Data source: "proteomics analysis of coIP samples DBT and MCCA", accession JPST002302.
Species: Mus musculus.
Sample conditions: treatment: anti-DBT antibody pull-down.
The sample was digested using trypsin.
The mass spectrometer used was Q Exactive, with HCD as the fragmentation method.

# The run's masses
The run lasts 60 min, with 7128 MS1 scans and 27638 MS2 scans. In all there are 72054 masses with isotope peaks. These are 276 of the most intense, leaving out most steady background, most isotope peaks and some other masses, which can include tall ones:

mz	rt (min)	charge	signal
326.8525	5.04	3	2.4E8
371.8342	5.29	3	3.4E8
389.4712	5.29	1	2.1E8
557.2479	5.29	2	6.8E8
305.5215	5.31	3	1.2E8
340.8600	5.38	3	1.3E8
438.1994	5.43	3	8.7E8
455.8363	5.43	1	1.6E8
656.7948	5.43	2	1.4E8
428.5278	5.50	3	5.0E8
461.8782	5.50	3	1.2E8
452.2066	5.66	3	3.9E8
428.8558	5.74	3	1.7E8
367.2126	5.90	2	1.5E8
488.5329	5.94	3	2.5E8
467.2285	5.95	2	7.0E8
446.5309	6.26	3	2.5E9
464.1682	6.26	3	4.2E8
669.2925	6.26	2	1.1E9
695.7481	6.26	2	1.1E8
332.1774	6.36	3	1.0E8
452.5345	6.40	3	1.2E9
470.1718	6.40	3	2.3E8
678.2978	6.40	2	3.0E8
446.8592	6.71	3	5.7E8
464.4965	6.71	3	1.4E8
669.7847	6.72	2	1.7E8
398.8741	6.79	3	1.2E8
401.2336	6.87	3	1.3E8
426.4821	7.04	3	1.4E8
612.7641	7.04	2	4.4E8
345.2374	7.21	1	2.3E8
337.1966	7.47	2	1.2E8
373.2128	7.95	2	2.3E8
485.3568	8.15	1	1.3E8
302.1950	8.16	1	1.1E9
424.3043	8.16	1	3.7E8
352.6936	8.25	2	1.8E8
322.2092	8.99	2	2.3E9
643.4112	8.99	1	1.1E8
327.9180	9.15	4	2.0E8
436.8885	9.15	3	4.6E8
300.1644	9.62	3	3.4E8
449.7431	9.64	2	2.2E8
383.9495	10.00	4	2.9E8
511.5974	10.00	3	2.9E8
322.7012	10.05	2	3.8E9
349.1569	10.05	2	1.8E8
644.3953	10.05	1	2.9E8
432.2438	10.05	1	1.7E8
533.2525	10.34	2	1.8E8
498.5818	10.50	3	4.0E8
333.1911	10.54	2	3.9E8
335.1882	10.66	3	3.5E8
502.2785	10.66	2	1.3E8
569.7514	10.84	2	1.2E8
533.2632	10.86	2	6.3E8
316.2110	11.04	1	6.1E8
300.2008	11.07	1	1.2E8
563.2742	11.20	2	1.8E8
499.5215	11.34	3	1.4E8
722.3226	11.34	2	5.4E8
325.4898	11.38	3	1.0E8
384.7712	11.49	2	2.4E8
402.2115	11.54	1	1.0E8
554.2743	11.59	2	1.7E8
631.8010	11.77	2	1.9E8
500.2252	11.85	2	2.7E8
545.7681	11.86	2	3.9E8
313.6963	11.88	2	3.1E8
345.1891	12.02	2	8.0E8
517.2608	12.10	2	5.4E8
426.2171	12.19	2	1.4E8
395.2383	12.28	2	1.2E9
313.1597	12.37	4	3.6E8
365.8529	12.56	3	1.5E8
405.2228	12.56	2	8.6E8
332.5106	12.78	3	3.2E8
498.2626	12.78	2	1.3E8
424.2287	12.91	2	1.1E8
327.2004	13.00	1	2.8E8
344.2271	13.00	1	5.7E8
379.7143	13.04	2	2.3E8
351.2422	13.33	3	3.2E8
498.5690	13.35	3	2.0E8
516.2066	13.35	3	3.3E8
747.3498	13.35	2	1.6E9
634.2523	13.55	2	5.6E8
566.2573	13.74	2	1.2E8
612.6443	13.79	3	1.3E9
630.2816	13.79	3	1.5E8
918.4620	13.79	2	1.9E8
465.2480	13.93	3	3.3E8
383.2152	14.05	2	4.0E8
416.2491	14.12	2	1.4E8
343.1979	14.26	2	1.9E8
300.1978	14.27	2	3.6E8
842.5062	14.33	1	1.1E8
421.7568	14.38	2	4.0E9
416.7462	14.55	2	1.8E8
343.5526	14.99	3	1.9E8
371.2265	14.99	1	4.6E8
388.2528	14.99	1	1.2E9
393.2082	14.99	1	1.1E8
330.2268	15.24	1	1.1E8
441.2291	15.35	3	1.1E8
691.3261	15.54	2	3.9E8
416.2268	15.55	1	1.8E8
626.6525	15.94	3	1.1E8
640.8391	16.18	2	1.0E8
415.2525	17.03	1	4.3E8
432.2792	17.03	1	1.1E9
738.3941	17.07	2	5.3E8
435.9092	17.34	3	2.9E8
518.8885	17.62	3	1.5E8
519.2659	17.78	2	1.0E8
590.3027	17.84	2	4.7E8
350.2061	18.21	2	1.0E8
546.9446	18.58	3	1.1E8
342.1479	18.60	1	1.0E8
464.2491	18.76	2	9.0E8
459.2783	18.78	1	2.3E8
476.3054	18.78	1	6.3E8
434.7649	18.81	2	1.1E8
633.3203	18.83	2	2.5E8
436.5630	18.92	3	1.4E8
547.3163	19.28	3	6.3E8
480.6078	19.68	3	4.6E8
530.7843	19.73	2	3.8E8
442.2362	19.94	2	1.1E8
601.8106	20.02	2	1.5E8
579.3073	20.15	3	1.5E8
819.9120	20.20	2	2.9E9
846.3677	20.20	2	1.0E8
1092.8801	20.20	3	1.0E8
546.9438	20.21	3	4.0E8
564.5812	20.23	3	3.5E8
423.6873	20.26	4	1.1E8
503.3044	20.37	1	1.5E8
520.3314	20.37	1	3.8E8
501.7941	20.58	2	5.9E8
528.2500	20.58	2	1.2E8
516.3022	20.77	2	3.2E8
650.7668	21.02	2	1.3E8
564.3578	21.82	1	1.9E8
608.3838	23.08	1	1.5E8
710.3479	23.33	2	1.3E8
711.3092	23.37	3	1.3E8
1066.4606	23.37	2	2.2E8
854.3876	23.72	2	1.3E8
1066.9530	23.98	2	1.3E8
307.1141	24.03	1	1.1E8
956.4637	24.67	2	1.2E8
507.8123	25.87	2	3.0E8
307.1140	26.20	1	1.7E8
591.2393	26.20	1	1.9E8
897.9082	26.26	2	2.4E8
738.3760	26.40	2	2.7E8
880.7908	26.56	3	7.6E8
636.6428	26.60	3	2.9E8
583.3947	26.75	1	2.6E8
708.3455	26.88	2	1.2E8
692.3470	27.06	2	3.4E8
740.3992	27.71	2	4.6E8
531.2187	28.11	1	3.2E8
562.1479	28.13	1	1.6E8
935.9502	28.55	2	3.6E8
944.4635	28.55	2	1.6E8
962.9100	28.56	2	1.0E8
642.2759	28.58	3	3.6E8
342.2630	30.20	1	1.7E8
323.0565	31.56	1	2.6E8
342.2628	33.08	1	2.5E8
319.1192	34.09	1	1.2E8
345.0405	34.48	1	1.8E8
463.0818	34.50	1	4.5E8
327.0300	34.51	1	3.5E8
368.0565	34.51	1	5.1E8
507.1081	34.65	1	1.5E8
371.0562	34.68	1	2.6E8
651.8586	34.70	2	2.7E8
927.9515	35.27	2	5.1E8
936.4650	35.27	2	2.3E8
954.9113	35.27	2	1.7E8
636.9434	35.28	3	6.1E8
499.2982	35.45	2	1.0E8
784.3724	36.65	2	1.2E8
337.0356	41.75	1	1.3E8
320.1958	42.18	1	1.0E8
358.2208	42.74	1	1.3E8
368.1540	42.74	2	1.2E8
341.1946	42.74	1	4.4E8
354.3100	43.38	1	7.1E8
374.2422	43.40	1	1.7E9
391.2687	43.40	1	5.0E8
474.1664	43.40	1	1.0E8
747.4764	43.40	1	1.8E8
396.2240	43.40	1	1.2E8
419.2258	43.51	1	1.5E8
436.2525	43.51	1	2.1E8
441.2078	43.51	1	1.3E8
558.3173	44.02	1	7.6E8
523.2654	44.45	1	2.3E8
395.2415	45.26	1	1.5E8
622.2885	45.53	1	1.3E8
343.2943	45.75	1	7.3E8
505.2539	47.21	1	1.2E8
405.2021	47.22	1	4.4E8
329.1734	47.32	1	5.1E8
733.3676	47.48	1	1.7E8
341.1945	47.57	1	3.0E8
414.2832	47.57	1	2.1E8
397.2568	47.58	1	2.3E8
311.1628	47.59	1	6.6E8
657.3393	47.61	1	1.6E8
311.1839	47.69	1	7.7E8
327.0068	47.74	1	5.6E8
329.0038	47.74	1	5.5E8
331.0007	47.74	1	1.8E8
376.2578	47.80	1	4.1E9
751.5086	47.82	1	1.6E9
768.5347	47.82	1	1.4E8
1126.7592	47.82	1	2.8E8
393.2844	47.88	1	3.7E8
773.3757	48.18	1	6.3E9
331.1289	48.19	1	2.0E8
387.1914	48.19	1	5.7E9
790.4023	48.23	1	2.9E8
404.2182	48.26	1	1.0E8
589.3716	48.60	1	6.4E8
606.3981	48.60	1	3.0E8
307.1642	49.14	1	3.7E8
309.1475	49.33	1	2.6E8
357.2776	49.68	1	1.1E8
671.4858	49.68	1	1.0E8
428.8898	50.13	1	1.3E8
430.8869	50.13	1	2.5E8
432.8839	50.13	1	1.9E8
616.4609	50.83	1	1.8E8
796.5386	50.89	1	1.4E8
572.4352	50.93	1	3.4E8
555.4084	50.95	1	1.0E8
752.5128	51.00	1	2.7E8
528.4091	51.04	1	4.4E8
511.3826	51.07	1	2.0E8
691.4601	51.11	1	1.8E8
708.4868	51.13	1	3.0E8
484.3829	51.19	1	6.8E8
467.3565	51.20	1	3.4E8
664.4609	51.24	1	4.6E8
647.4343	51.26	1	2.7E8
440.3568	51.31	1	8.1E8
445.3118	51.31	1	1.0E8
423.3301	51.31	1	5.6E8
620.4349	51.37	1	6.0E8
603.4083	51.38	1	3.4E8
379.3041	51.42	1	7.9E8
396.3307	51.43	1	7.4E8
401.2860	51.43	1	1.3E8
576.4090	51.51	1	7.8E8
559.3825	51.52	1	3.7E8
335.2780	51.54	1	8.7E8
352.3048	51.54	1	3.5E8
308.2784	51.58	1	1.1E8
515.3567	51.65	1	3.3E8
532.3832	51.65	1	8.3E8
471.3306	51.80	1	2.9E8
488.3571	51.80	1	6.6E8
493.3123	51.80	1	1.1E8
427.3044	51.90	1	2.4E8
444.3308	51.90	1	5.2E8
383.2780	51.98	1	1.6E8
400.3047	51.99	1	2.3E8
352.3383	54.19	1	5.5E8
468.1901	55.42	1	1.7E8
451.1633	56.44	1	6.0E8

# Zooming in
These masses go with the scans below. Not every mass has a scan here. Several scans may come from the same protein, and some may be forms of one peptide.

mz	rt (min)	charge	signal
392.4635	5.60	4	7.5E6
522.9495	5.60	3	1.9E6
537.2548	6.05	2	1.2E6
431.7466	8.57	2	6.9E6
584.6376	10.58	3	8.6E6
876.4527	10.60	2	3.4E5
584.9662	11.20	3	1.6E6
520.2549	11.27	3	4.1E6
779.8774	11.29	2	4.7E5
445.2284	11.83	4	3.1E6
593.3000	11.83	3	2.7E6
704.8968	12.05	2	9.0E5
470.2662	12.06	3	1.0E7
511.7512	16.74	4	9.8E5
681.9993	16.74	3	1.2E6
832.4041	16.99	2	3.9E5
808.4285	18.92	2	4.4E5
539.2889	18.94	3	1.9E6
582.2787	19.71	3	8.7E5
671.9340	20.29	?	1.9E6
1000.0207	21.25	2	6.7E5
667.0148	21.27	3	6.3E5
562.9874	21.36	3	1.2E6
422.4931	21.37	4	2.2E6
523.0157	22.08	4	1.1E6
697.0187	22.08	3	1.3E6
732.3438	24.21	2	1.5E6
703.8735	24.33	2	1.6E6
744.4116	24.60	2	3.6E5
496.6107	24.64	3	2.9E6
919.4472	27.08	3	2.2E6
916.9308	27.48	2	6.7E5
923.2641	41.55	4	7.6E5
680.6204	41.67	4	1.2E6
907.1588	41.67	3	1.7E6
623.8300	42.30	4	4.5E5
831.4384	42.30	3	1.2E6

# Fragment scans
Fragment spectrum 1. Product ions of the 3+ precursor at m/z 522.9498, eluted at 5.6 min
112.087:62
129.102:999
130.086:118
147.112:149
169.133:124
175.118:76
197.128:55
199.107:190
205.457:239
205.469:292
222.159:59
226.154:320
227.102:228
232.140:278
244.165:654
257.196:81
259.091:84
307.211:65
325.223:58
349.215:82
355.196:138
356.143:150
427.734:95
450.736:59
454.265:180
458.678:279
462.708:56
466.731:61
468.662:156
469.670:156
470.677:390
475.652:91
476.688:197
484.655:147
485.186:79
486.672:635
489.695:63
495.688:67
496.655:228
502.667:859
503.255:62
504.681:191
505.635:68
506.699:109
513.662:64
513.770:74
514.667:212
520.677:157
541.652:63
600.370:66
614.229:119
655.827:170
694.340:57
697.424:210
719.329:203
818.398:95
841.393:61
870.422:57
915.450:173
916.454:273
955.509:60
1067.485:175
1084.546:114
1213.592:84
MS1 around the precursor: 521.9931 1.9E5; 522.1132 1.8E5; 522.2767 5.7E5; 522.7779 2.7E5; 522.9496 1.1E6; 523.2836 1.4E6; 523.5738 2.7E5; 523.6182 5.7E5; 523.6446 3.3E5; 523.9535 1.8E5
Peptide call: KKPEEEEPKVEPK
ID confidence: 0.99
Close rivals: nothing close
Ion assignments: 129.102 is b2^2, 130.086 is y1-NH3, 147.112 is y1, 226.154 is y2-H2O, 244.165 is y2, 257.196 is b2, 325.223 is int PKV, 349.215 is y6^2, 355.196 is y3-H2O, 356.143 is int PEE, 454.265 is y4-H2O, 485.186 is int PEEE, 600.370 is y5, 614.229 is int PEEEE, 655.827 is y11^2, 697.424 is y6, 870.422 is b7, 955.509 is y8, 1084.546 is y9, 1213.592 is y10

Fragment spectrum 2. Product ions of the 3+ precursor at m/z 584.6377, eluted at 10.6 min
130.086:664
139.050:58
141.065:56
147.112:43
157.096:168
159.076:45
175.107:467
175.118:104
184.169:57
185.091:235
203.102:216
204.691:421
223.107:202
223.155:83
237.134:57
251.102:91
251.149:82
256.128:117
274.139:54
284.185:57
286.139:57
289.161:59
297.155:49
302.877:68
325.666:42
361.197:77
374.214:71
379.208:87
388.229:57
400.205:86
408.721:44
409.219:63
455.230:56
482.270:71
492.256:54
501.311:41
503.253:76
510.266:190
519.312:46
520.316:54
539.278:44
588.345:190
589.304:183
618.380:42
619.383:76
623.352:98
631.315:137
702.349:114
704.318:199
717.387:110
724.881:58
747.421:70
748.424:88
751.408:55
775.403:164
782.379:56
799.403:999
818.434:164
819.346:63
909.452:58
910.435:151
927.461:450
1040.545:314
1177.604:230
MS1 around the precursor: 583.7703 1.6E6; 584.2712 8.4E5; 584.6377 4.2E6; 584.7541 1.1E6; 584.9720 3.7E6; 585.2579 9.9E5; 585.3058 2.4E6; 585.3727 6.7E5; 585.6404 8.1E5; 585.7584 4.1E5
Peptide call: TTTTAVHIQPAQEQAR
ID confidence: 0.99
Close rivals: nothing close
Ion assignments: 175.107 is a2, 175.118 is y1, 185.091 is b2-H2O, 203.102 is b2, 223.155 is int HI-CO, 237.134 is int VH, 251.149 is int HI, 256.128 is int TTA-H2O, 274.139 is int TTA, 286.139 is b3-H2O, 297.155 is int QPA, 374.214 is y3, 379.208 is int HIQ, 400.205 is y7^2, 409.219 is int TAVH, 455.230 is y8-H2O^2, 503.253 is y4, 589.304 is y10^2, 631.315 is y5, 702.349 is y6, 724.881 is y13^2, 775.403 is y14^2, 782.379 is y7-NH3, 799.403 is y7, 909.452 is y8-H2O, 910.435 is y8-NH3, 927.461 is y8, 1040.545 is y9, 1177.604 is y10

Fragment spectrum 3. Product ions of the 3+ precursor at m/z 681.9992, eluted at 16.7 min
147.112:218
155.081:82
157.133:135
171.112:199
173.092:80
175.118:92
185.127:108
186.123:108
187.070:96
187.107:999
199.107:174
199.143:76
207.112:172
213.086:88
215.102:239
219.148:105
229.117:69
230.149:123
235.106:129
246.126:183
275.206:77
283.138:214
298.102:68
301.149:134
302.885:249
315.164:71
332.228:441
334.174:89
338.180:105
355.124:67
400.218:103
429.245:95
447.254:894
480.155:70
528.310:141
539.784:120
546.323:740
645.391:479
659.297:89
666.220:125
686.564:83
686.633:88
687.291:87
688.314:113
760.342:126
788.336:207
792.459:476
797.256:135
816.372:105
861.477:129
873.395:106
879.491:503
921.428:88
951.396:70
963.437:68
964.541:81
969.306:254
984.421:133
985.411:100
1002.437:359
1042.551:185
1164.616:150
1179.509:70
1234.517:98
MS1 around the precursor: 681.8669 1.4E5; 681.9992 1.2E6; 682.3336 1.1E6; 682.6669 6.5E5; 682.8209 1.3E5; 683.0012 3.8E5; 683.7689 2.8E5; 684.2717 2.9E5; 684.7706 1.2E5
Peptide call: DVTKEDQGEYSFVVDGKK
ID confidence: 0.99
Close rivals: nothing close
Ion assignments: 147.112 is y1, 186.123 is int GK, 187.070 is int GE, 187.107 is a2, 199.143 is int VV, 207.112 is int SF-CO, 215.102 is b2, 230.149 is int TK, 235.106 is int SF, 275.206 is y2, 301.149 is int DGK, 332.228 is y3, 334.174 is int SFV, 400.218 is int VDGK, 429.245 is y4-H2O, 447.254 is y4, 528.310 is y5-H2O, 546.323 is y5, 645.391 is y6, 688.314 is b6, 792.459 is y7, 816.372 is b7, 861.477 is y8-H2O, 873.395 is b8, 879.491 is y8, 984.421 is b9-H2O, 985.411 is b9-NH3, 1002.437 is b9, 1042.551 is y9, 1234.517 is b11-H2O

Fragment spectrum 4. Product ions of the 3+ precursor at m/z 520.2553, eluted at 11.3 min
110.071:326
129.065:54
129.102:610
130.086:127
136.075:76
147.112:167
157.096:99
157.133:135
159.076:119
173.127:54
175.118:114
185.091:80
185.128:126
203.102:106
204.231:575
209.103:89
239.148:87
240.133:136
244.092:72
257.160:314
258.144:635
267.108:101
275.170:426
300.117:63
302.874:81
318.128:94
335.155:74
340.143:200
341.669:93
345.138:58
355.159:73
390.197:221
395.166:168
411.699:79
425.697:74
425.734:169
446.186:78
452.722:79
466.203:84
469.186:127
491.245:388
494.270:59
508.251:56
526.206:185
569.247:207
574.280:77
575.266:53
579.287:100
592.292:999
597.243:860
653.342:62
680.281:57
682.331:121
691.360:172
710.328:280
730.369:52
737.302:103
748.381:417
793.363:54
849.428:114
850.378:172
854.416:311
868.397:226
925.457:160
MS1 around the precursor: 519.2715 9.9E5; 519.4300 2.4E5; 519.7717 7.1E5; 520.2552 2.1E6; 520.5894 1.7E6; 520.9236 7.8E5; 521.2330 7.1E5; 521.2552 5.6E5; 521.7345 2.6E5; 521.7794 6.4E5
Peptide call: MAHEGALTGVTTDQK
ID confidence: 0.99
Close rivals: nothing close
Ion assignments: 110.071 is H immonium, 129.065 is int GA, 129.102 is y1-H2O, 130.086 is y1-NH3, 147.112 is y1, 157.096 is int GV, 157.133 is int AL-CO, 159.076 is int TG, 185.091 is int TT-H2O, 185.128 is int AL, 203.102 is int TT, 209.103 is int AH, 244.092 is int DQ, 257.160 is y2-H2O, 258.144 is y2-NH3, 267.108 is int HE, 275.170 is y2, 300.117 is int TTD-H2O, 318.128 is int TTD, 340.143 is b3, 345.138 is int TDQ, 390.197 is y3, 395.166 is int AHEG, 425.697 is b9-H2O^2, 446.186 is int TTDQ, 469.186 is b4, 491.245 is y4, 526.206 is b5, 569.247 is a6, 574.280 is y5-H2O, 575.266 is y5-NH3, 592.292 is y5, 597.243 is b6, 682.331 is a7, 691.360 is y6, 710.328 is b7, 730.369 is y7-H2O, 748.381 is y7, 793.363 is b8-H2O, 849.428 is y8, 850.378 is b9-H2O, 868.397 is b9

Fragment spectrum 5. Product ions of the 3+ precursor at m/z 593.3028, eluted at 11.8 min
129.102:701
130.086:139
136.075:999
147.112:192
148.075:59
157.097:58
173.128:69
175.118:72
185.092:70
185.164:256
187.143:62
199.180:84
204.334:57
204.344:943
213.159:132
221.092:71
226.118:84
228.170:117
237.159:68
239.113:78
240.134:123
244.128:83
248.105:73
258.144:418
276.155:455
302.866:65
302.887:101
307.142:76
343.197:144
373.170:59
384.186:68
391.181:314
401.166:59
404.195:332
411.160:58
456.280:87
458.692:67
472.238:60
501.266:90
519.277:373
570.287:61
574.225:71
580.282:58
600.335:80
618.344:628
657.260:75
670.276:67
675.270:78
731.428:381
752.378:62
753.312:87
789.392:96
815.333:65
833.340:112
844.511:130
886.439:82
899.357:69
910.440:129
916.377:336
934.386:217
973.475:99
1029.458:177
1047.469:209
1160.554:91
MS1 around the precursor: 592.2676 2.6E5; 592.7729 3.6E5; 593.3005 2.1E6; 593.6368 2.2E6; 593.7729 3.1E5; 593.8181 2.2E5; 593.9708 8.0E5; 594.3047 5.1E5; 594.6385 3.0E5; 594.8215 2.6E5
Peptide call: YGTDHTSATLIVKDEK
ID confidence: 0.99
Close rivals: nothing close
Ion assignments: 129.102 is y1-H2O, 130.086 is y1-NH3, 136.075 is Y immonium, 147.112 is y1, 185.164 is int IV-CO, 213.159 is int IV, 221.092 is b2, 228.170 is int VK, 239.113 is int HT, 244.128 is int KD, 258.144 is y2-H2O, 276.155 is y2, 343.197 is int VKD, 373.170 is y3-H2O, 391.181 is y3, 411.160 is int GTDH, 456.280 is int IVKD, 458.692 is b9-H2O^2, 472.238 is int VKDE, 501.266 is y4-H2O, 519.277 is y4, 574.225 is b5, 600.335 is y5-H2O, 618.344 is y5, 657.260 is b6-H2O, 675.270 is b6, 731.428 is y6, 815.333 is b8-H2O, 833.340 is b8, 844.511 is y7, 916.377 is b9-H2O, 934.386 is b9, 1029.458 is b10-H2O, 1047.469 is b10, 1160.554 is b11

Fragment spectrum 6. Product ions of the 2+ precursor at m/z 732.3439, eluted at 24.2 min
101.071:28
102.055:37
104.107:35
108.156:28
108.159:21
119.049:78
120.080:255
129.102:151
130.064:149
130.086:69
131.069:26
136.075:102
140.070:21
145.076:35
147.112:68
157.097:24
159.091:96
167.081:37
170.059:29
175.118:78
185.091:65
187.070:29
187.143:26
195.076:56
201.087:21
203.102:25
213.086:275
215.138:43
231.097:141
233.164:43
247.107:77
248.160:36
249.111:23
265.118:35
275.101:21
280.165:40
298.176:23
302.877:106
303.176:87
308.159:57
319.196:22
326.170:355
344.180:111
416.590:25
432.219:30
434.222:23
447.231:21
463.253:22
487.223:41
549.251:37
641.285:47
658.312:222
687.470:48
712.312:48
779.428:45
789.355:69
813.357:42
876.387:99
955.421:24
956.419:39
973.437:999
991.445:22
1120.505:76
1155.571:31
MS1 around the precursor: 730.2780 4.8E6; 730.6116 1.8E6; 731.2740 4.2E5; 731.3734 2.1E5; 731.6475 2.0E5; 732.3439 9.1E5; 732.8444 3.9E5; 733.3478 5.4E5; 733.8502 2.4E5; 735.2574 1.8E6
Peptide call: ETLFPSMPEEQR
ID confidence: 0.99
Close rivals: nothing close
Ion assignments: 101.071 is Q immonium, 102.055 is a1, 120.080 is F immonium, 157.097 is int PS-CO, 167.081 is int PS-H2O, 175.118 is y1, 185.091 is int PS, 187.143 is int TL-CO, 203.102 is a2, 213.086 is b2-H2O, 215.138 is int TL, 231.097 is b2, 303.176 is y2, 326.170 is b3-H2O, 344.180 is b3, 432.219 is y3, 487.223 is y8^2, 641.285 is y5-NH3, 658.312 is y5, 789.355 is y6, 876.387 is y7, 955.421 is y8-H2O, 956.419 is y8-NH3, 973.437 is y8, 1120.505 is y9

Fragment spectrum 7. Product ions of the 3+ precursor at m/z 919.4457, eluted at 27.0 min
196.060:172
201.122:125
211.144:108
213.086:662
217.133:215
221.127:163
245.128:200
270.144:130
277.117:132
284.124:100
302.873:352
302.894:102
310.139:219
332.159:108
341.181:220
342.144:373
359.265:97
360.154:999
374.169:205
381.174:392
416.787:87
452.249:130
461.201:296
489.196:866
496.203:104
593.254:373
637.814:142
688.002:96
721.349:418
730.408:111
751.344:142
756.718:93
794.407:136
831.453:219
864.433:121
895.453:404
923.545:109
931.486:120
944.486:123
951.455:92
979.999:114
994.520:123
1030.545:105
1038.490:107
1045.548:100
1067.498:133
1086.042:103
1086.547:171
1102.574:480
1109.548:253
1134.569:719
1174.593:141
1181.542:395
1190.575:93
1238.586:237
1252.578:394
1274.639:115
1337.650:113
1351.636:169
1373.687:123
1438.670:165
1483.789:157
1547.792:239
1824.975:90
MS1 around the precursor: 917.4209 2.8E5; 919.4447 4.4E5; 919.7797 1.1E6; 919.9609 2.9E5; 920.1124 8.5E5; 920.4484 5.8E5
Peptide call: DPFEPPDAPDKPIVEDVTSNSM[+15.9949]LVK
ID confidence: 0.99
Close rivals: nothing close
Ion assignments: 211.144 is int PI, 213.086 is b2, 217.133 is int PF-CO, 245.128 is int PF, 277.117 is int FE, 284.124 is int PDA, 310.139 is int PPD, 332.159 is a3, 341.181 is int PDK, 342.144 is b3-H2O, 359.265 is y3, 360.154 is b3, 374.169 is int PFE, 381.174 is int PPDA, 461.201 is a4, 489.196 is b4, 496.203 is int PDAPD, 593.254 is int PPDAPD, 730.408 is y7-CH4SO, 794.407 is y7, 831.453 is y8-CH4SO, 895.453 is y8, 944.486 is y17^2, 979.999 is y18^2, 994.520 is y9, 1045.548 is y10-CH4SO, 1086.042 is y20^2, 1086.547 is y20^2 isotope, 1102.574 is y21-CH4SO^2, 1109.548 is y10, 1134.569 is y21^2, 1174.593 is y11-CH4SO, 1190.575 is y22-NH3^2, 1238.586 is y11, 1337.650 is y12, 1483.789 is y14-CH4SO, 1547.792 is y14
Looks chimeric with: SISISVAGGGGGFGAAGGFGGR, 2+, precursor 919.96. Ions: 201.122 is b2, 1067.498 is y13, 1181.542 is y15, 1252.578 is y16, 1351.636 is y17, 1438.670 is y18

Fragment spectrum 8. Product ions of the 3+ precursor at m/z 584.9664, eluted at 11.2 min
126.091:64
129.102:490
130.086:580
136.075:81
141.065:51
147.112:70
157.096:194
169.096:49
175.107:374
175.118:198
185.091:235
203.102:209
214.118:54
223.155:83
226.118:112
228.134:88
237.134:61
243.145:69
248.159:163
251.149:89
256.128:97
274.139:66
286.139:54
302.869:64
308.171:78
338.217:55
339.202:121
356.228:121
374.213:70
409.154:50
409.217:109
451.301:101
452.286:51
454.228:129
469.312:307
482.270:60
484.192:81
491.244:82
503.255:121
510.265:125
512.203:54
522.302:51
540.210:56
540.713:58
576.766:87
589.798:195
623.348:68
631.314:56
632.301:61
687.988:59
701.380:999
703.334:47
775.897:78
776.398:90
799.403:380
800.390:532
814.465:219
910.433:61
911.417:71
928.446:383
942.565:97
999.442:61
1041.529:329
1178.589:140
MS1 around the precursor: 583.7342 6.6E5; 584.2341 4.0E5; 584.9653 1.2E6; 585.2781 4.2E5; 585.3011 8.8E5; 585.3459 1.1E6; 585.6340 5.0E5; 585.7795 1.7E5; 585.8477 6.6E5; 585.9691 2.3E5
Against scan 2, this peptide measures about 0.99 Da heavier. Recurring here: scan 2's b2, y1, y3 and y4. Moved by the same mass: that scan's y5 to 632.301, y6 to 703.334, y7 to 800.390, y8 to 928.446, y9 to 1041.529.
Peptide call: TTTTAVHIQPAQ[+0.9840]EQAR
ID confidence: 0.90
Close rivals: TTTTAVHIQ[+0.9840]PAQEQAR (0.05)
Ion assignments (best match): 175.107 is a2, 175.118 is y1, 185.091 is b2-H2O, 203.102 is b2, 256.128 is int TTA-H2O, 274.139 is int TTA, 286.139 is b3-H2O, 308.171 is int AVH, 339.202 is int IQP, 374.213 is y3, 409.217 is int TAVH, 503.255 is y4, 589.798 is y10^2, 632.301 is y5, 703.334 is y6, 775.897 is y14^2, 776.398 is y14^2 isotope, 800.390 is y7, 910.433 is y8-H2O, 911.417 is y8-NH3, 928.446 is y8, 1041.529 is y9, 1178.589 is y10

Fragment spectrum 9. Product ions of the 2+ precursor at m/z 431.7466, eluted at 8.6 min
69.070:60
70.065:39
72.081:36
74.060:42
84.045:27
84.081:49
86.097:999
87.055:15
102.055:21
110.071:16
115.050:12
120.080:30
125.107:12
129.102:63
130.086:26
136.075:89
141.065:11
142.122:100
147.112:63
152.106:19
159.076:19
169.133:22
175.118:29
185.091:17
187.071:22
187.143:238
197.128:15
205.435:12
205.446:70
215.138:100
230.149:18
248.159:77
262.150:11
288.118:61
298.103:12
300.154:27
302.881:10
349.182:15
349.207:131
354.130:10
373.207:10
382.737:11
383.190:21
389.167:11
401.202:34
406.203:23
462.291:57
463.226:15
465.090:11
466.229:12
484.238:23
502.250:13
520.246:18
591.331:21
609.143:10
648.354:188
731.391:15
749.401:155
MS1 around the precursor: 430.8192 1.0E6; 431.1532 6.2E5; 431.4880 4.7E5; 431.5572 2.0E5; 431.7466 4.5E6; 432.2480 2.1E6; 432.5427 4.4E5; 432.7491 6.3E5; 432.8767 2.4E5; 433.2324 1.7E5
Peptide call: ITGEITTK
ID confidence: 0.99
Close rivals: nothing close
Ion assignments: 74.060 is T immonium, 84.045 is E-H2O immonium, 84.081 is K-NH3 immonium, 86.097 is L/I immonium, 102.055 is E immonium, 129.102 is y1-H2O, 130.086 is y1-NH3, 141.065 is int TG-H2O, 147.112 is y1, 159.076 is int TG, 187.071 is int GE, 187.143 is a2, 197.128 is b2-H2O, 215.138 is b2, 230.149 is y2-H2O, 248.159 is y2, 288.118 is int TGE, 300.154 is int GEI, 349.207 is y3, 373.207 is a4, 383.190 is b4-H2O, 401.202 is b4, 462.291 is y4, 591.331 is y5, 648.354 is y6, 731.391 is y7-H2O, 749.401 is y7

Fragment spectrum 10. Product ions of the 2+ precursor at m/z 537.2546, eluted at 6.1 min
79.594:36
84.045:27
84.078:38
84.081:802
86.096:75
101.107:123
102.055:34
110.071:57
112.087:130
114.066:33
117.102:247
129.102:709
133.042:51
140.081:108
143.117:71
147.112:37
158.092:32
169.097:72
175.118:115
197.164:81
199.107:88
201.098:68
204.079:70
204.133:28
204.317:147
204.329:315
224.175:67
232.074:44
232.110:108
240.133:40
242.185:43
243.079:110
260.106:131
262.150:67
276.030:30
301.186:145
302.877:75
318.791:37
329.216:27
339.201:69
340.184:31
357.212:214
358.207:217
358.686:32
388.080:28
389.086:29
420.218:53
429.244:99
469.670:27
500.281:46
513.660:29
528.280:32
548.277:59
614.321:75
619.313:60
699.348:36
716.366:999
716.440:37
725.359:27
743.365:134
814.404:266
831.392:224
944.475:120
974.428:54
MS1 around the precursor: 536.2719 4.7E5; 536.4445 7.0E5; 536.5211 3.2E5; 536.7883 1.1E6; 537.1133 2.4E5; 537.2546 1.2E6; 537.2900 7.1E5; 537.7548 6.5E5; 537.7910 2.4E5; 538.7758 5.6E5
Peptide call: VC[+57.0215]AENAAGPGK
ID confidence: 0.99
Close rivals: nothing close
Ion assignments: 84.045 is E-H2O immonium, 84.081 is K-NH3 immonium, 101.107 is K immonium, 102.055 is E immonium, 129.102 is y1-H2O, 133.042 is C(cam) immonium, 147.112 is y1, 204.133 is y2, 232.110 is a2, 260.106 is b2, 301.186 is y3, 358.207 is y4, 429.244 is y5, 500.281 is y6, 614.321 is y7, 725.359 is y8-H2O, 743.365 is y8, 814.404 is y9, 974.428 is y10

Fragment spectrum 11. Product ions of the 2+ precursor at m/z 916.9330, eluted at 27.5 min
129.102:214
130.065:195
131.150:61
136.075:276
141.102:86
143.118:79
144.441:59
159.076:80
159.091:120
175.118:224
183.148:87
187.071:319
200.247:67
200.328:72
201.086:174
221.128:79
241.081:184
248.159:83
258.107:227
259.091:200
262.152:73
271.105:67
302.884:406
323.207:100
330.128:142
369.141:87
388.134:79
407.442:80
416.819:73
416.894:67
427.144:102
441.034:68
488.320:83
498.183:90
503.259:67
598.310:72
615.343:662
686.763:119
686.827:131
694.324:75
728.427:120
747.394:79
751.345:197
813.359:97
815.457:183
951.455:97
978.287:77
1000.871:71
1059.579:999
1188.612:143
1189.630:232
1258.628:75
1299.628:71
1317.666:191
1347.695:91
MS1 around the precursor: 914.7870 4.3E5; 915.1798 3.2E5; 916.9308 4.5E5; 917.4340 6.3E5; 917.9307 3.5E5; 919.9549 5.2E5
Peptide call: GEAEEEEPFSLPLTER
ID confidence: 0.99
Close rivals: nothing close
Ion assignments: 159.076 is a2, 175.118 is y1, 187.071 is b2, 201.086 is int EA, 241.081 is int EE-H2O, 258.107 is b3, 259.091 is int EE, 330.128 is int EAE, 369.141 is b4-H2O, 388.134 is int EEE, 498.183 is b5-H2O, 615.343 is y5, 728.427 is y6, 815.457 is y7, 1059.579 is y9, 1188.612 is y10, 1317.666 is y11

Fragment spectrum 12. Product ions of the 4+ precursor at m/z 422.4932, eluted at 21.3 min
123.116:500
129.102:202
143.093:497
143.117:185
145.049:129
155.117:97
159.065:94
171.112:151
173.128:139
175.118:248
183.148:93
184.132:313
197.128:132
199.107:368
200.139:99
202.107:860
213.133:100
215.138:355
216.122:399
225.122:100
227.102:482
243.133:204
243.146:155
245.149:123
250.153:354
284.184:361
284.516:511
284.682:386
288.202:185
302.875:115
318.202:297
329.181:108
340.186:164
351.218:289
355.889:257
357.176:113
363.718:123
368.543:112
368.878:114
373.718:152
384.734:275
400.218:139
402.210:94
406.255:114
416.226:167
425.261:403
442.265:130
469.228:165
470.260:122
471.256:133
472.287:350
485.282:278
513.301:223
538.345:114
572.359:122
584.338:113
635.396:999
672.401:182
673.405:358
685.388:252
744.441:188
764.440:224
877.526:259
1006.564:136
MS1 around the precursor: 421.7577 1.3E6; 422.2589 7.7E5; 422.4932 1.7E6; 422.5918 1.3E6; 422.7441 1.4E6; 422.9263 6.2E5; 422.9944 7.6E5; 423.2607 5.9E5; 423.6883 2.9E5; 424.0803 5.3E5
Peptide call: AKEIAAPELEPLHLR
ID confidence: 0.99
Close rivals: nothing close
Ion assignments: 175.118 is y1, 200.139 is b2, 213.133 is y3^2, 288.202 is y2, 318.202 is y5^2, 329.181 is b3, 340.186 is int PEL, 368.543 is y9^3, 368.878 is y9^3 isotope, 373.718 is y6-H2O^2, 425.261 is y3, 442.265 is b4, 469.228 is int PELE, 513.301 is b5, 538.345 is y4, 584.338 is b6, 635.396 is y5, 764.440 is y6, 877.526 is y7, 1006.564 is y8

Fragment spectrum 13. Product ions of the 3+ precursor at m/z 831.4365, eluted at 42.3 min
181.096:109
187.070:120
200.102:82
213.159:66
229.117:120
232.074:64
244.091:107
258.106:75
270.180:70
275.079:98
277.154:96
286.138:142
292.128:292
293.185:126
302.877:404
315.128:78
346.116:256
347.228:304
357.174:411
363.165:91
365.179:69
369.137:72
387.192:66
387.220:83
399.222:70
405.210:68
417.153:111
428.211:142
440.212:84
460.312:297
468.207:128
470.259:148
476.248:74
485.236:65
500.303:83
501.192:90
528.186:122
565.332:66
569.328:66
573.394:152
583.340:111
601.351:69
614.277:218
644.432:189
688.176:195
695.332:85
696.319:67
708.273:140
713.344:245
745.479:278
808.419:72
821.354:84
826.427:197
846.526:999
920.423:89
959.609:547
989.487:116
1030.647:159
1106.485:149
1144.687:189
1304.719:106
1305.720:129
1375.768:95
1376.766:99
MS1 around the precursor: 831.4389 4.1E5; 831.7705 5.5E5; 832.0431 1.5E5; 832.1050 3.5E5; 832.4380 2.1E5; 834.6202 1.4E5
Peptide call: LDQAGEVLYQAC[+57.0215]NAITTAILTVK
ID confidence: 0.99
Close rivals: nothing close
Ion assignments: 187.070 is int GE, 200.102 is int QA, 213.159 is int VL, 229.117 is b2, 232.074 is int AC[+57.0215], 244.091 is int DQ, 258.106 is int AGE, 275.079 is int C[+57.0215]N, 277.154 is int LY, 286.138 is int GEV, 292.128 is int YQ, 315.128 is int DQA, 346.116 is int AC[+57.0215]N, 347.228 is y3, 357.174 is b3, 363.165 is int YQA, 387.220 is int AITT, 399.222 is int GEVL, 405.210 is int LYQ, 417.153 is int AC[+57.0215]NA, 428.211 is b4, 460.312 is y4, 468.207 is b5-NH3, 476.248 is int LYQA, 485.236 is b5, 573.394 is y5, 614.277 is b6, 644.432 is y6, 695.332 is b7-H2O, 696.319 is b7-NH3, 713.344 is b7, 745.479 is y7, 808.419 is b8-H2O, 826.427 is b8, 846.526 is y8, 959.609 is y9, 989.487 is b9, 1030.647 is y10, 1144.687 is y11, 1304.719 is y12, 1305.720 is y12 isotope, 1375.768 is y13, 1376.766 is y13 isotope

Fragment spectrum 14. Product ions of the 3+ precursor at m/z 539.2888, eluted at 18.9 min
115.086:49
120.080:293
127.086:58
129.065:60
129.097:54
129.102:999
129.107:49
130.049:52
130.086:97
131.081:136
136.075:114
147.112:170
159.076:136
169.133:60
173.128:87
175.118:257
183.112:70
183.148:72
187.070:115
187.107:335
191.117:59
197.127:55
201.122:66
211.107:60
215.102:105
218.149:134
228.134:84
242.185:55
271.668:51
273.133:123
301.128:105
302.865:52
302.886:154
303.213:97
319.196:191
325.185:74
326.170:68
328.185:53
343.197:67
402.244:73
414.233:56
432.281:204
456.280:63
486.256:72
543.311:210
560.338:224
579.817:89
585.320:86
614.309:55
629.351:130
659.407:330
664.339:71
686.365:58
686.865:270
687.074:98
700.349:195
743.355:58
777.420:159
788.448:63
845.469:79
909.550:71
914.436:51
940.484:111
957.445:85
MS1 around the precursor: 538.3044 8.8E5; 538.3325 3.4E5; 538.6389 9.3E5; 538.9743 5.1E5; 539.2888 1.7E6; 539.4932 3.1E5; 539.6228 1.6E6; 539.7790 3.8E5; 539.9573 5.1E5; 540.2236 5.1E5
Peptide call: DVKLEDAGEVQLTAK
ID confidence: 0.99
Close rivals: nothing close
Ion assignments: 129.102 is y1-H2O, 130.086 is y1-NH3, 147.112 is y1, 187.107 is a2, 201.122 is y2-NH3, 215.102 is b2, 218.149 is y2, 271.668 is y5-H2O^2, 319.196 is y3, 325.185 is b3-H2O, 326.170 is b3-NH3, 343.197 is b3, 414.233 is y8-H2O^2, 432.281 is y4, 456.280 is b4, 486.256 is int KLED, 543.311 is y5-NH3, 560.338 is y5, 585.320 is b5, 659.407 is y6, 700.349 is b6, 788.448 is y7, 845.469 is y8, 957.445 is b9

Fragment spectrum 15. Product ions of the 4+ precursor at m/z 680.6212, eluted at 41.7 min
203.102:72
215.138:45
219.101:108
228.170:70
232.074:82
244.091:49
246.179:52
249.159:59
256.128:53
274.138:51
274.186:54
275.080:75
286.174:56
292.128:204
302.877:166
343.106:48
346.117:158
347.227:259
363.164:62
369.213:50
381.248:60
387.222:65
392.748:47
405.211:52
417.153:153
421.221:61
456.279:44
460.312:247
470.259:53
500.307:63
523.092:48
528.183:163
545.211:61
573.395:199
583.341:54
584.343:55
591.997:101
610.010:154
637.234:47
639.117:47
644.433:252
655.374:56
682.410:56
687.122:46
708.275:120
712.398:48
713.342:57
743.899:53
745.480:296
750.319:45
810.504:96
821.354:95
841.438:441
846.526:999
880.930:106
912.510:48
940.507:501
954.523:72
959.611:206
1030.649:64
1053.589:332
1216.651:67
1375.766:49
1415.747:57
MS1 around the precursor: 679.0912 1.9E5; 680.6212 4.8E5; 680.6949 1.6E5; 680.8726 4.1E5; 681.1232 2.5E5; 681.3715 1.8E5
Compared with scan 13, the neutral mass is about 227.17 Da heavier. The peaks in common include scan 13's y4, y5, y6, y7, y8, y9, y10 and y13. Shifted by that mass: that scan's b2 to 456.279 (b4 here), b3 to 584.343 (b5 here), b4 to 655.374 (b6 here), b5 to 712.398 (b7 here), b6 to 841.438 (b8 here).
Peptide call: VKLDQAGEVLYQAC[+57.0215]NAITTAILTVK
ID confidence: 0.99
Close rivals: nothing close
Ion assignments: 203.102 is int TT, 215.138 is int IT, 228.170 is b2, 232.074 is int AC[+57.0215], 244.091 is int DQ, 246.179 is y2, 256.128 is int TTA-H2O, 274.138 is int TTA, 275.080 is int C[+57.0215]N, 286.174 is int AIT, 292.128 is int YQ, 346.117 is int AC[+57.0215]N, 347.227 is y3, 363.164 is int YQA, 387.222 is int AITT, 405.211 is int LYQ, 417.153 is int AC[+57.0215]NA, 421.221 is b8^2, 456.279 is b4, 460.312 is y4, 573.395 is y5, 584.343 is b5, 644.433 is y6, 655.374 is b6, 712.398 is b7, 743.899 is y14-NH3^2, 745.480 is y7, 841.438 is b8, 846.526 is y8, 880.930 is b16^2, 912.510 is a9, 940.507 is b9, 959.611 is y9, 1030.649 is y10, 1053.589 is b10, 1216.651 is b11, 1375.766 is y13, 1415.747 is b13

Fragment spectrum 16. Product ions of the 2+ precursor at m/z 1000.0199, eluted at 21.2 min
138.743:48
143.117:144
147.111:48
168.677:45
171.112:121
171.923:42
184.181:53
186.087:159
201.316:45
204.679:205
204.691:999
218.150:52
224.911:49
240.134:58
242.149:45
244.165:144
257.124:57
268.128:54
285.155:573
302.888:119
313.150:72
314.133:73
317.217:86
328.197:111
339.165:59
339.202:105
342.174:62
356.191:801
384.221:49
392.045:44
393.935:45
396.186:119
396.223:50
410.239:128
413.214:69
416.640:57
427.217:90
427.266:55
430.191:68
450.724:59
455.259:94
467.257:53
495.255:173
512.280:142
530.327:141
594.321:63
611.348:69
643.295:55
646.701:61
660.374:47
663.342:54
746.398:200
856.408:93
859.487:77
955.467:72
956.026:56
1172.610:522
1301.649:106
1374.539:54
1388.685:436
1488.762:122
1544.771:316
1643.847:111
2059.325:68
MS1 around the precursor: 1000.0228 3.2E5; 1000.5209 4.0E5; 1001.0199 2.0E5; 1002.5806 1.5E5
Peptide call: AVNAVGVSEPSEISENVVAK
ID confidence: 0.99
Close rivals: nothing close
Ion assignments: 143.117 is a2, 147.111 is y1, 171.112 is b2, 186.087 is int NA, 218.150 is y2, 268.128 is b3-NH3, 285.155 is b3, 314.133 is int SEP, 317.217 is y3, 328.197 is a4, 339.165 is b4-NH3, 342.174 is int NAVG, 356.191 is b4, 384.221 is int VNAV, 427.217 is int PSEI, 427.266 is a5, 430.191 is int SENV, 455.259 is b5, 495.255 is b6-NH3, 512.280 is b6, 530.327 is y5, 594.321 is b7-NH3, 611.348 is b7, 643.295 is int PSEISE, 746.398 is y7, 859.487 is y8, 1172.610 is y11, 1301.649 is y12, 1388.685 is y13, 1544.771 is y15, 1643.847 is y16

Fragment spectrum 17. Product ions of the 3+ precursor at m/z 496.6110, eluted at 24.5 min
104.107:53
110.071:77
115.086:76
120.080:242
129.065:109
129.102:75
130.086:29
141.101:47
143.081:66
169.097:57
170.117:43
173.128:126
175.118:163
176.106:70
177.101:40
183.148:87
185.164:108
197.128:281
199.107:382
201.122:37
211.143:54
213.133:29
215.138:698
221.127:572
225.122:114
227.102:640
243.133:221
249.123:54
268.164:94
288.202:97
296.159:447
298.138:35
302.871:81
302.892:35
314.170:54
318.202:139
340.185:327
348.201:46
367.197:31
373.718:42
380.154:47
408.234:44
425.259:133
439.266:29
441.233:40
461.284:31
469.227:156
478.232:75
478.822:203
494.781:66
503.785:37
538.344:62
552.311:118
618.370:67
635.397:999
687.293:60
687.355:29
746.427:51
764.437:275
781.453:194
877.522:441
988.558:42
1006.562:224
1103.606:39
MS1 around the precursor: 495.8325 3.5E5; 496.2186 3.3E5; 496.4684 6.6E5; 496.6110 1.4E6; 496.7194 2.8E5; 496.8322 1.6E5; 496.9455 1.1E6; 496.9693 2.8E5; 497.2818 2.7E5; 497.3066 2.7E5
Against scan 12, the neutral mass is about 199.13 Da lighter. Shared peaks include that scan's y3, y3^2, y4, y5, y5^2, y6, y7 and y8. Moved by the same mass: scan 12's b4 to 243.133 (b2 here), b5 to 314.170 (b3 here).
Peptide call: EIAAPELEPLHLR
ID confidence: 0.99
Close rivals: nothing close
Ion assignments: 110.071 is H immonium, 115.086 is int AA-CO, 141.101 is int AP-CO, 143.081 is int AA, 169.097 is int AP, 175.118 is y1, 183.148 is int PL-CO, 199.107 is int PE-CO, 211.143 is int PL, 213.133 is y3^2, 215.138 is a2, 225.122 is b2-H2O, 227.102 is int PE, 243.133 is b2, 288.202 is y2, 296.159 is b3-H2O, 298.138 is int APE, 314.170 is b3, 318.202 is y5^2, 340.185 is int PEL, 348.201 is int PLH, 367.197 is b4-H2O, 373.718 is y6-H2O^2, 408.234 is y3-NH3, 425.259 is y3, 439.266 is y7^2, 461.284 is int PLHL, 469.227 is int PELE, 494.781 is y8-H2O^2, 503.785 is y8^2, 538.344 is y4, 552.311 is y9^2, 618.370 is y5-NH3, 635.397 is y5, 746.427 is y6-H2O, 764.437 is y6, 877.522 is y7, 988.558 is y8-H2O, 1006.562 is y8, 1103.606 is y9

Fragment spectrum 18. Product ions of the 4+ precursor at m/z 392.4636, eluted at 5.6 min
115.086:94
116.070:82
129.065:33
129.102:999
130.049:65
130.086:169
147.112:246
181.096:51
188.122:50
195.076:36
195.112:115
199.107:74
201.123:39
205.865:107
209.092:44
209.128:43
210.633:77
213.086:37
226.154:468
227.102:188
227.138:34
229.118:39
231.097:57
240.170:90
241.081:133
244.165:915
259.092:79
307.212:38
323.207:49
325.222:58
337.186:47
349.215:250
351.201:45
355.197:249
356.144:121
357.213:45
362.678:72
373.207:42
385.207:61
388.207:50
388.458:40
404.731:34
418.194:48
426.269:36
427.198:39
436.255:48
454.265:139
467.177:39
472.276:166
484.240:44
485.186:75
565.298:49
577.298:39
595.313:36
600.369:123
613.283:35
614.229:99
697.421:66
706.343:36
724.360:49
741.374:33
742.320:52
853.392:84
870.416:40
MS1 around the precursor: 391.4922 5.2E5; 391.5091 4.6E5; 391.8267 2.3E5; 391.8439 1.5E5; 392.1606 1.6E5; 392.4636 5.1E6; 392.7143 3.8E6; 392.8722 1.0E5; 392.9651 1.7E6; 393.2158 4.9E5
The same neutral mass as scan 1, at another charge and at about the same time. The peaks in common include that scan's b2^2, b7, y1, y2, y5, y6 and y6^2.
Peptide call: KKPEEEEPKVEPK
ID confidence: 0.99
Close rivals: nothing close
Ion assignments: 129.102 is b2^2, 130.086 is y1-NH3, 147.112 is y1, 199.107 is int PE-CO, 201.123 is int VE-CO, 209.092 is int PE-H2O, 226.154 is y2-H2O, 227.102 is int PE, 227.138 is y2-NH3, 229.118 is int VE, 231.097 is int EE-CO, 240.170 is b2-NH3, 241.081 is int EE-H2O, 244.165 is y2, 259.092 is int EE, 325.222 is int PKV, 349.215 is y6^2, 355.197 is y3-H2O, 356.144 is int PEE, 357.213 is int KVE, 362.678 is b6-NH3^2, 373.207 is y3, 388.207 is precursor-NH3^4, 388.458 is precursor-NH3^4 isotope, 404.731 is y7-H2O^2, 427.198 is b7-NH3^2, 454.265 is y4-H2O, 472.276 is y4, 484.240 is b8^2, 485.186 is int PEEE, 595.313 is b5-NH3, 600.369 is y5, 614.229 is int PEEEE, 697.421 is y6, 741.374 is b6, 853.392 is b7-NH3, 870.416 is b7

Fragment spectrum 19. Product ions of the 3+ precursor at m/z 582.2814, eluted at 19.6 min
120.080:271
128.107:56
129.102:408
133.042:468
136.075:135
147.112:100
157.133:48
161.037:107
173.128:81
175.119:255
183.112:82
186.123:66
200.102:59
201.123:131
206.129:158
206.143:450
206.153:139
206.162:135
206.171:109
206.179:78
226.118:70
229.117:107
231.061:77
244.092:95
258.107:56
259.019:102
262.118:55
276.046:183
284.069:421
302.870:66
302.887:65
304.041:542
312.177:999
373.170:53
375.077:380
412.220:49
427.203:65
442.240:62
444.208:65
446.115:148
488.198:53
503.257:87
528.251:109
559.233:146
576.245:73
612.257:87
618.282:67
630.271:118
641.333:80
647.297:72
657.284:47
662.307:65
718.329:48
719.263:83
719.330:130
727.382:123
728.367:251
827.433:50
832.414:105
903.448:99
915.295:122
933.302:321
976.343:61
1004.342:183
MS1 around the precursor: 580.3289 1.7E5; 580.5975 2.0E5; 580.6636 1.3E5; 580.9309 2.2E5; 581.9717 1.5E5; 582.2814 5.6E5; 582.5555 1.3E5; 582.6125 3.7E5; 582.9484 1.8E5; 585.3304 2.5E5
Peptide call: LDDQANFNVSLTN[+0.9840]HR
ID confidence: 0.99
Close rivals: nothing close
Ion assignments: 120.080 is F immonium, 175.119 is y1, 201.123 is a2, 229.117 is b2, 312.177 is y2, 427.203 is y3, 528.251 is y4, 641.333 is y5, 657.284 is b6, 728.367 is y6, 827.433 is y7

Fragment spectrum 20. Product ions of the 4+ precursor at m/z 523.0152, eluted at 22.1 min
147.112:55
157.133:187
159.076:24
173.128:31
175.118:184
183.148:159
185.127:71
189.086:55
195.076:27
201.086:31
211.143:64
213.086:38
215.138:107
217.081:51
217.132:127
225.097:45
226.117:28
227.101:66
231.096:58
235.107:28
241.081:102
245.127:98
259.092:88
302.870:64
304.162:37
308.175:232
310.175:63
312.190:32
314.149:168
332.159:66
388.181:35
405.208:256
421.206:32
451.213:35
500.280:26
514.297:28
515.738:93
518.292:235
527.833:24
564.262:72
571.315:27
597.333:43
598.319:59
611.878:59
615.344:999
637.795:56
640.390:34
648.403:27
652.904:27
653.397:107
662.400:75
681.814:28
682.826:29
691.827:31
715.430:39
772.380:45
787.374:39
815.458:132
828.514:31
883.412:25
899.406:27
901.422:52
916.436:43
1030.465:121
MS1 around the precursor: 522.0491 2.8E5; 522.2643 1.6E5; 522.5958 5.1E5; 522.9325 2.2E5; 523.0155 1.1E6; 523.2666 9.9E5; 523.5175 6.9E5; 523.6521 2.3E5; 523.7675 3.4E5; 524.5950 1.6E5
Against scan 11, the neutral mass is about 256.18 Da heavier. Recurring here: that scan's y1, y5 and y7. Moved by the same mass: that scan's b3 to 514.297 (b5 here).
Peptide call: KKGEAEEEEPFSLPLTER
ID confidence: 0.99
Close rivals: nothing close
Ion assignments: 175.118 is y1, 183.148 is int LP-CO, 201.086 is int EA, 211.143 is int LP, 213.086 is int TE-H2O, 215.138 is int LT, 217.132 is int PF-CO, 227.101 is int EP, 231.096 is int TE, 235.107 is int FS, 241.081 is int EE-H2O, 245.127 is int PF, 259.092 is int EE, 304.162 is y2, 308.175 is y5^2, 312.190 is int PLT, 314.149 is int PFS-H2O, 332.159 is int PFS, 388.181 is y3-NH3, 405.208 is y3, 451.213 is b8^2, 500.280 is y4-H2O, 514.297 is b5, 515.738 is b9^2, 518.292 is y4, 564.262 is b10^2, 597.333 is y5-H2O, 598.319 is y5-NH3, 615.344 is y5, 637.795 is b11^2, 772.380 is b7, 815.458 is y7, 883.412 is b8-H2O, 901.422 is b8, 1030.465 is b9

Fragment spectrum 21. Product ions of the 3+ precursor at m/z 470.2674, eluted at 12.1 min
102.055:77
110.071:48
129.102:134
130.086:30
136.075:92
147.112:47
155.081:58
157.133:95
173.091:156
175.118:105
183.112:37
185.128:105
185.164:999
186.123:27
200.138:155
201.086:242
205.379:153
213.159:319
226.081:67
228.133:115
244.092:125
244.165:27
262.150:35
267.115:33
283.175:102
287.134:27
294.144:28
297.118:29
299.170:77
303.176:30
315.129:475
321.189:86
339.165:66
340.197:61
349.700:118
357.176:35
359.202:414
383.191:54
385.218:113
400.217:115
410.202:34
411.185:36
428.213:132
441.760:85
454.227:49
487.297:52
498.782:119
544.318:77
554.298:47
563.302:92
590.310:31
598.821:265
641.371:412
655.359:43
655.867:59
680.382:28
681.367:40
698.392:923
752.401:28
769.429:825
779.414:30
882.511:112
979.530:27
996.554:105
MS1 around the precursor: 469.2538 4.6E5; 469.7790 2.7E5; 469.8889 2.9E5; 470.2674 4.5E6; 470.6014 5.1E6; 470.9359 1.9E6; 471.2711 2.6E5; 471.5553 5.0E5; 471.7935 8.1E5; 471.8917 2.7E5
Peptide call: VLAENLAGPGKPSR
ID confidence: 0.99
Close rivals: nothing close
Ion assignments: 102.055 is E immonium, 155.081 is int GP, 157.133 is int LA-CO, 173.091 is int AE-CO, 175.118 is y1, 185.128 is int LA, 185.164 is a2, 186.123 is int GK, 200.138 is int NL-CO, 201.086 is int AE, 213.159 is b2, 226.081 is int EN-H2O, 228.133 is int NL, 244.092 is int EN, 262.150 is y2, 283.175 is int PGK, 297.118 is int AEN-H2O, 299.170 is int NLA, 315.129 is int AEN, 321.189 is y6^2, 339.165 is int ENL-H2O, 340.197 is int GPGK, 349.700 is y7^2, 357.176 is int ENL, 359.202 is y3, 385.218 is y8^2, 428.213 is int LAEN, 441.760 is y9^2, 487.297 is y4, 498.782 is y10^2, 544.318 is y5, 554.298 is y11-H2O^2, 563.302 is y11^2, 590.310 is y12-NH3^2, 598.821 is y12^2, 641.371 is y6, 655.359 is y13^2, 680.382 is y7-H2O, 681.367 is y7-NH3, 698.392 is y7, 752.401 is y8-NH3, 769.429 is y8, 882.511 is y9, 979.530 is y10-NH3, 996.554 is y10

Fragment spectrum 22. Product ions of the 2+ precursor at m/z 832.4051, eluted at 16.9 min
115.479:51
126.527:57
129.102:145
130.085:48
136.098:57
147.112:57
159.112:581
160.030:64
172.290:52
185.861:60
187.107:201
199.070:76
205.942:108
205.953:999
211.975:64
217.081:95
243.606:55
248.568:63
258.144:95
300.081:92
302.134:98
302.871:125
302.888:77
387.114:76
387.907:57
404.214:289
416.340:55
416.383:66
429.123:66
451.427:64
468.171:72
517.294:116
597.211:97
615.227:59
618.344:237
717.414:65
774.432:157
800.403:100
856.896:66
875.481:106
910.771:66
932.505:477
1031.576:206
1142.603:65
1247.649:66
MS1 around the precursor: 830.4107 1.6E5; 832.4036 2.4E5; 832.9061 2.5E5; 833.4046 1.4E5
Peptide call: SVDDSEVGTGVTIGAQ[+0.9840]K
ID confidence: 0.95
Close rivals: nothing close
Ion assignments: 129.102 is y1-H2O, 130.085 is y1-NH3, 147.112 is y1, 159.112 is a2, 187.107 is b2, 199.070 is int SE-H2O, 217.081 is int SE, 258.144 is y2-H2O, 302.134 is b3, 404.214 is y4, 517.294 is y5, 615.227 is b6-H2O, 618.344 is y6, 717.414 is y7, 774.432 is y8, 875.481 is y9, 932.505 is y10, 1031.576 is y11, 1142.603 is y12-H2O, 1247.649 is y13

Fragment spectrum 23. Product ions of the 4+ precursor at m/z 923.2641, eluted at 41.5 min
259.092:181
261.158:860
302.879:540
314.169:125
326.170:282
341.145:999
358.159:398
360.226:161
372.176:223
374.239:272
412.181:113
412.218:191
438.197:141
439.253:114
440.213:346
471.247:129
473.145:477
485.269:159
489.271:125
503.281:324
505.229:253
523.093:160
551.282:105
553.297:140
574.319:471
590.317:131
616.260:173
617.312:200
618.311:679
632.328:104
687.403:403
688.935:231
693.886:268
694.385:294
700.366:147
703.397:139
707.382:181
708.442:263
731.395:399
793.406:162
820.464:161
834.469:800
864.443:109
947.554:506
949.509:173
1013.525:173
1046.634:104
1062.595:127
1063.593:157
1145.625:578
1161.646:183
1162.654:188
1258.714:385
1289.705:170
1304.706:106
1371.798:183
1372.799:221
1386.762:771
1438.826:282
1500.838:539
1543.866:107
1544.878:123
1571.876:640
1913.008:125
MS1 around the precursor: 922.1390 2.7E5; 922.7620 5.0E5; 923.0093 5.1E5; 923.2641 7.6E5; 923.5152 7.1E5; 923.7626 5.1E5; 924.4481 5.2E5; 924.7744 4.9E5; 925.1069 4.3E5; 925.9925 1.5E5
Peptide call: LFVEEIPVEIIRPPQDILEAPGADVIFLAELNK at M+2
ID confidence: 0.98
Close rivals: nothing close
Ion assignments: 261.158 is b2, 314.169 is int LEA, 326.170 is int PVE, 341.145 is int PQD, 358.159 is int VEE, 360.226 is b3, 372.176 is int EEI, 374.239 is y3, 438.197 is int PPQD, 439.253 is int EIPV, 440.213 is int PGADV, 471.247 is int VEEI, 485.269 is y4-H2O, 489.271 is b4, 503.281 is y4, 505.229 is int FVEE, 551.282 is int PPQDI, 553.297 is int PGADVI, 574.319 is y5, 590.317 is a5, 618.311 is b5, 687.403 is y6, 693.886 is y13^2, 694.385 is y13^2 isotope, 703.397 is a6, 708.442 is int PVEIIR, 731.395 is b6, 834.469 is y7, 947.554 is y8, 1161.646 is y10, 1162.654 is y10 isotope, 1289.705 is y12, 1386.762 is y13, 1438.826 is b12

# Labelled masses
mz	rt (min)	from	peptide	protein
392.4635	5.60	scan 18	KKPEEEEPKVEPK	Ttn
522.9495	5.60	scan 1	KKPEEEEPKVEPK	Ttn
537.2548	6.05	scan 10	VC[+57.0215]AENAAGPGK	Ttn
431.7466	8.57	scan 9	ITGEITTK	Ttn
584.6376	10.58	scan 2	TTTTAVHIQPAQEQAR	Ttn
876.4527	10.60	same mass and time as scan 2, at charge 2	TTTTAVHIQPAQEQAR	Ttn
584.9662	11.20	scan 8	TTTTAVHIQPAQ[+0.9840]EQAR (site uncertain)	Ttn
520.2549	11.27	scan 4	MAHEGALTGVTTDQK	Ttn
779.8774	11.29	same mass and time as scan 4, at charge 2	MAHEGALTGVTTDQK	Ttn
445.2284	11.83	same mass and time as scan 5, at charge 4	YGTDHTSATLIVKDEK	Ttn
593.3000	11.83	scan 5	YGTDHTSATLIVKDEK	Ttn
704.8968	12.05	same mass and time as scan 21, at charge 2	VLAENLAGPGKPSR	Ttn
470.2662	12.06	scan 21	VLAENLAGPGKPSR	Ttn
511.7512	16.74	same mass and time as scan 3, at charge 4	DVTKEDQGEYSFVVDGKK	Ttn
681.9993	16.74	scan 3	DVTKEDQGEYSFVVDGKK	Ttn
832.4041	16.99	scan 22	SVDDSEVGTGVTIGAQ[+0.9840]K	Ttn
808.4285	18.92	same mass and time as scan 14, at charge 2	DVKLEDAGEVQLTAK	Ttn
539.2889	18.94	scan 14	DVKLEDAGEVQLTAK	Ttn
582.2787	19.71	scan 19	LDDQANFNVSLTN[+0.9840]HR	Ttn
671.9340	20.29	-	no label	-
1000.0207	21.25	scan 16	AVNAVGVSEPSEISENVVAK	Ttn
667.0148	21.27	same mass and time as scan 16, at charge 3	AVNAVGVSEPSEISENVVAK	Ttn
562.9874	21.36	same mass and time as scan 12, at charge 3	AKEIAAPELEPLHLR	Ttn
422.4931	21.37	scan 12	AKEIAAPELEPLHLR	Ttn
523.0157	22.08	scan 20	KKGEAEEEEPFSLPLTER	Ttn
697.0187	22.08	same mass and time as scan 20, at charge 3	KKGEAEEEEPFSLPLTER	Ttn
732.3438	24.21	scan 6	ETLFPSMPEEQR	Ttn
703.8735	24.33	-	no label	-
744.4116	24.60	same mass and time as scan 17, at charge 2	EIAAPELEPLHLR	Ttn
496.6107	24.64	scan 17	EIAAPELEPLHLR	Ttn
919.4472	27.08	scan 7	DPFEPPDAPDKPIVEDVTSNSM[+15.9949]LVK	Ttn
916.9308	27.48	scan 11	GEAEEEEPFSLPLTER	Ttn
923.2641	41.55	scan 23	LFVEEIPVEIIRPPQDILEAPGADVIFLAELNK at M+2	Ttn
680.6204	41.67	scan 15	VKLDQAGEVLYQAC[+57.0215]NAITTAILTVK	Ttn
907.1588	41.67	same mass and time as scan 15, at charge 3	VKLDQAGEVLYQAC[+57.0215]NAITTAILTVK	Ttn
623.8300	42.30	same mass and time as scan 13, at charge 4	LDQAGEVLYQAC[+57.0215]NAITTAILTVK	Ttn
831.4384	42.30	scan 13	LDQAGEVLYQAC[+57.0215]NAITTAILTVK	Ttn

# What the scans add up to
- Scans 1, 2, 3, 4, 5, 6, 7, 8, 9, 10, 11, 12, 13, 14, 15, 16, 17, 18, 19, 20, 21, 22 and 23: 21 peptides of Titin (Ttn, A2ASS6). These scans cover residues 452-467, 538-545, 1675-1689, 1789-1804, 1828-1842, 2333-2350, 3784-3800, 4045-4056, 12746-12758, 13247-13271, 14045-14059, 14492-14506, 14694-14726, 15746-15759, 16151-16170, 16525-16542, 16687-16711 and 16765-16775 of its 35213 residues.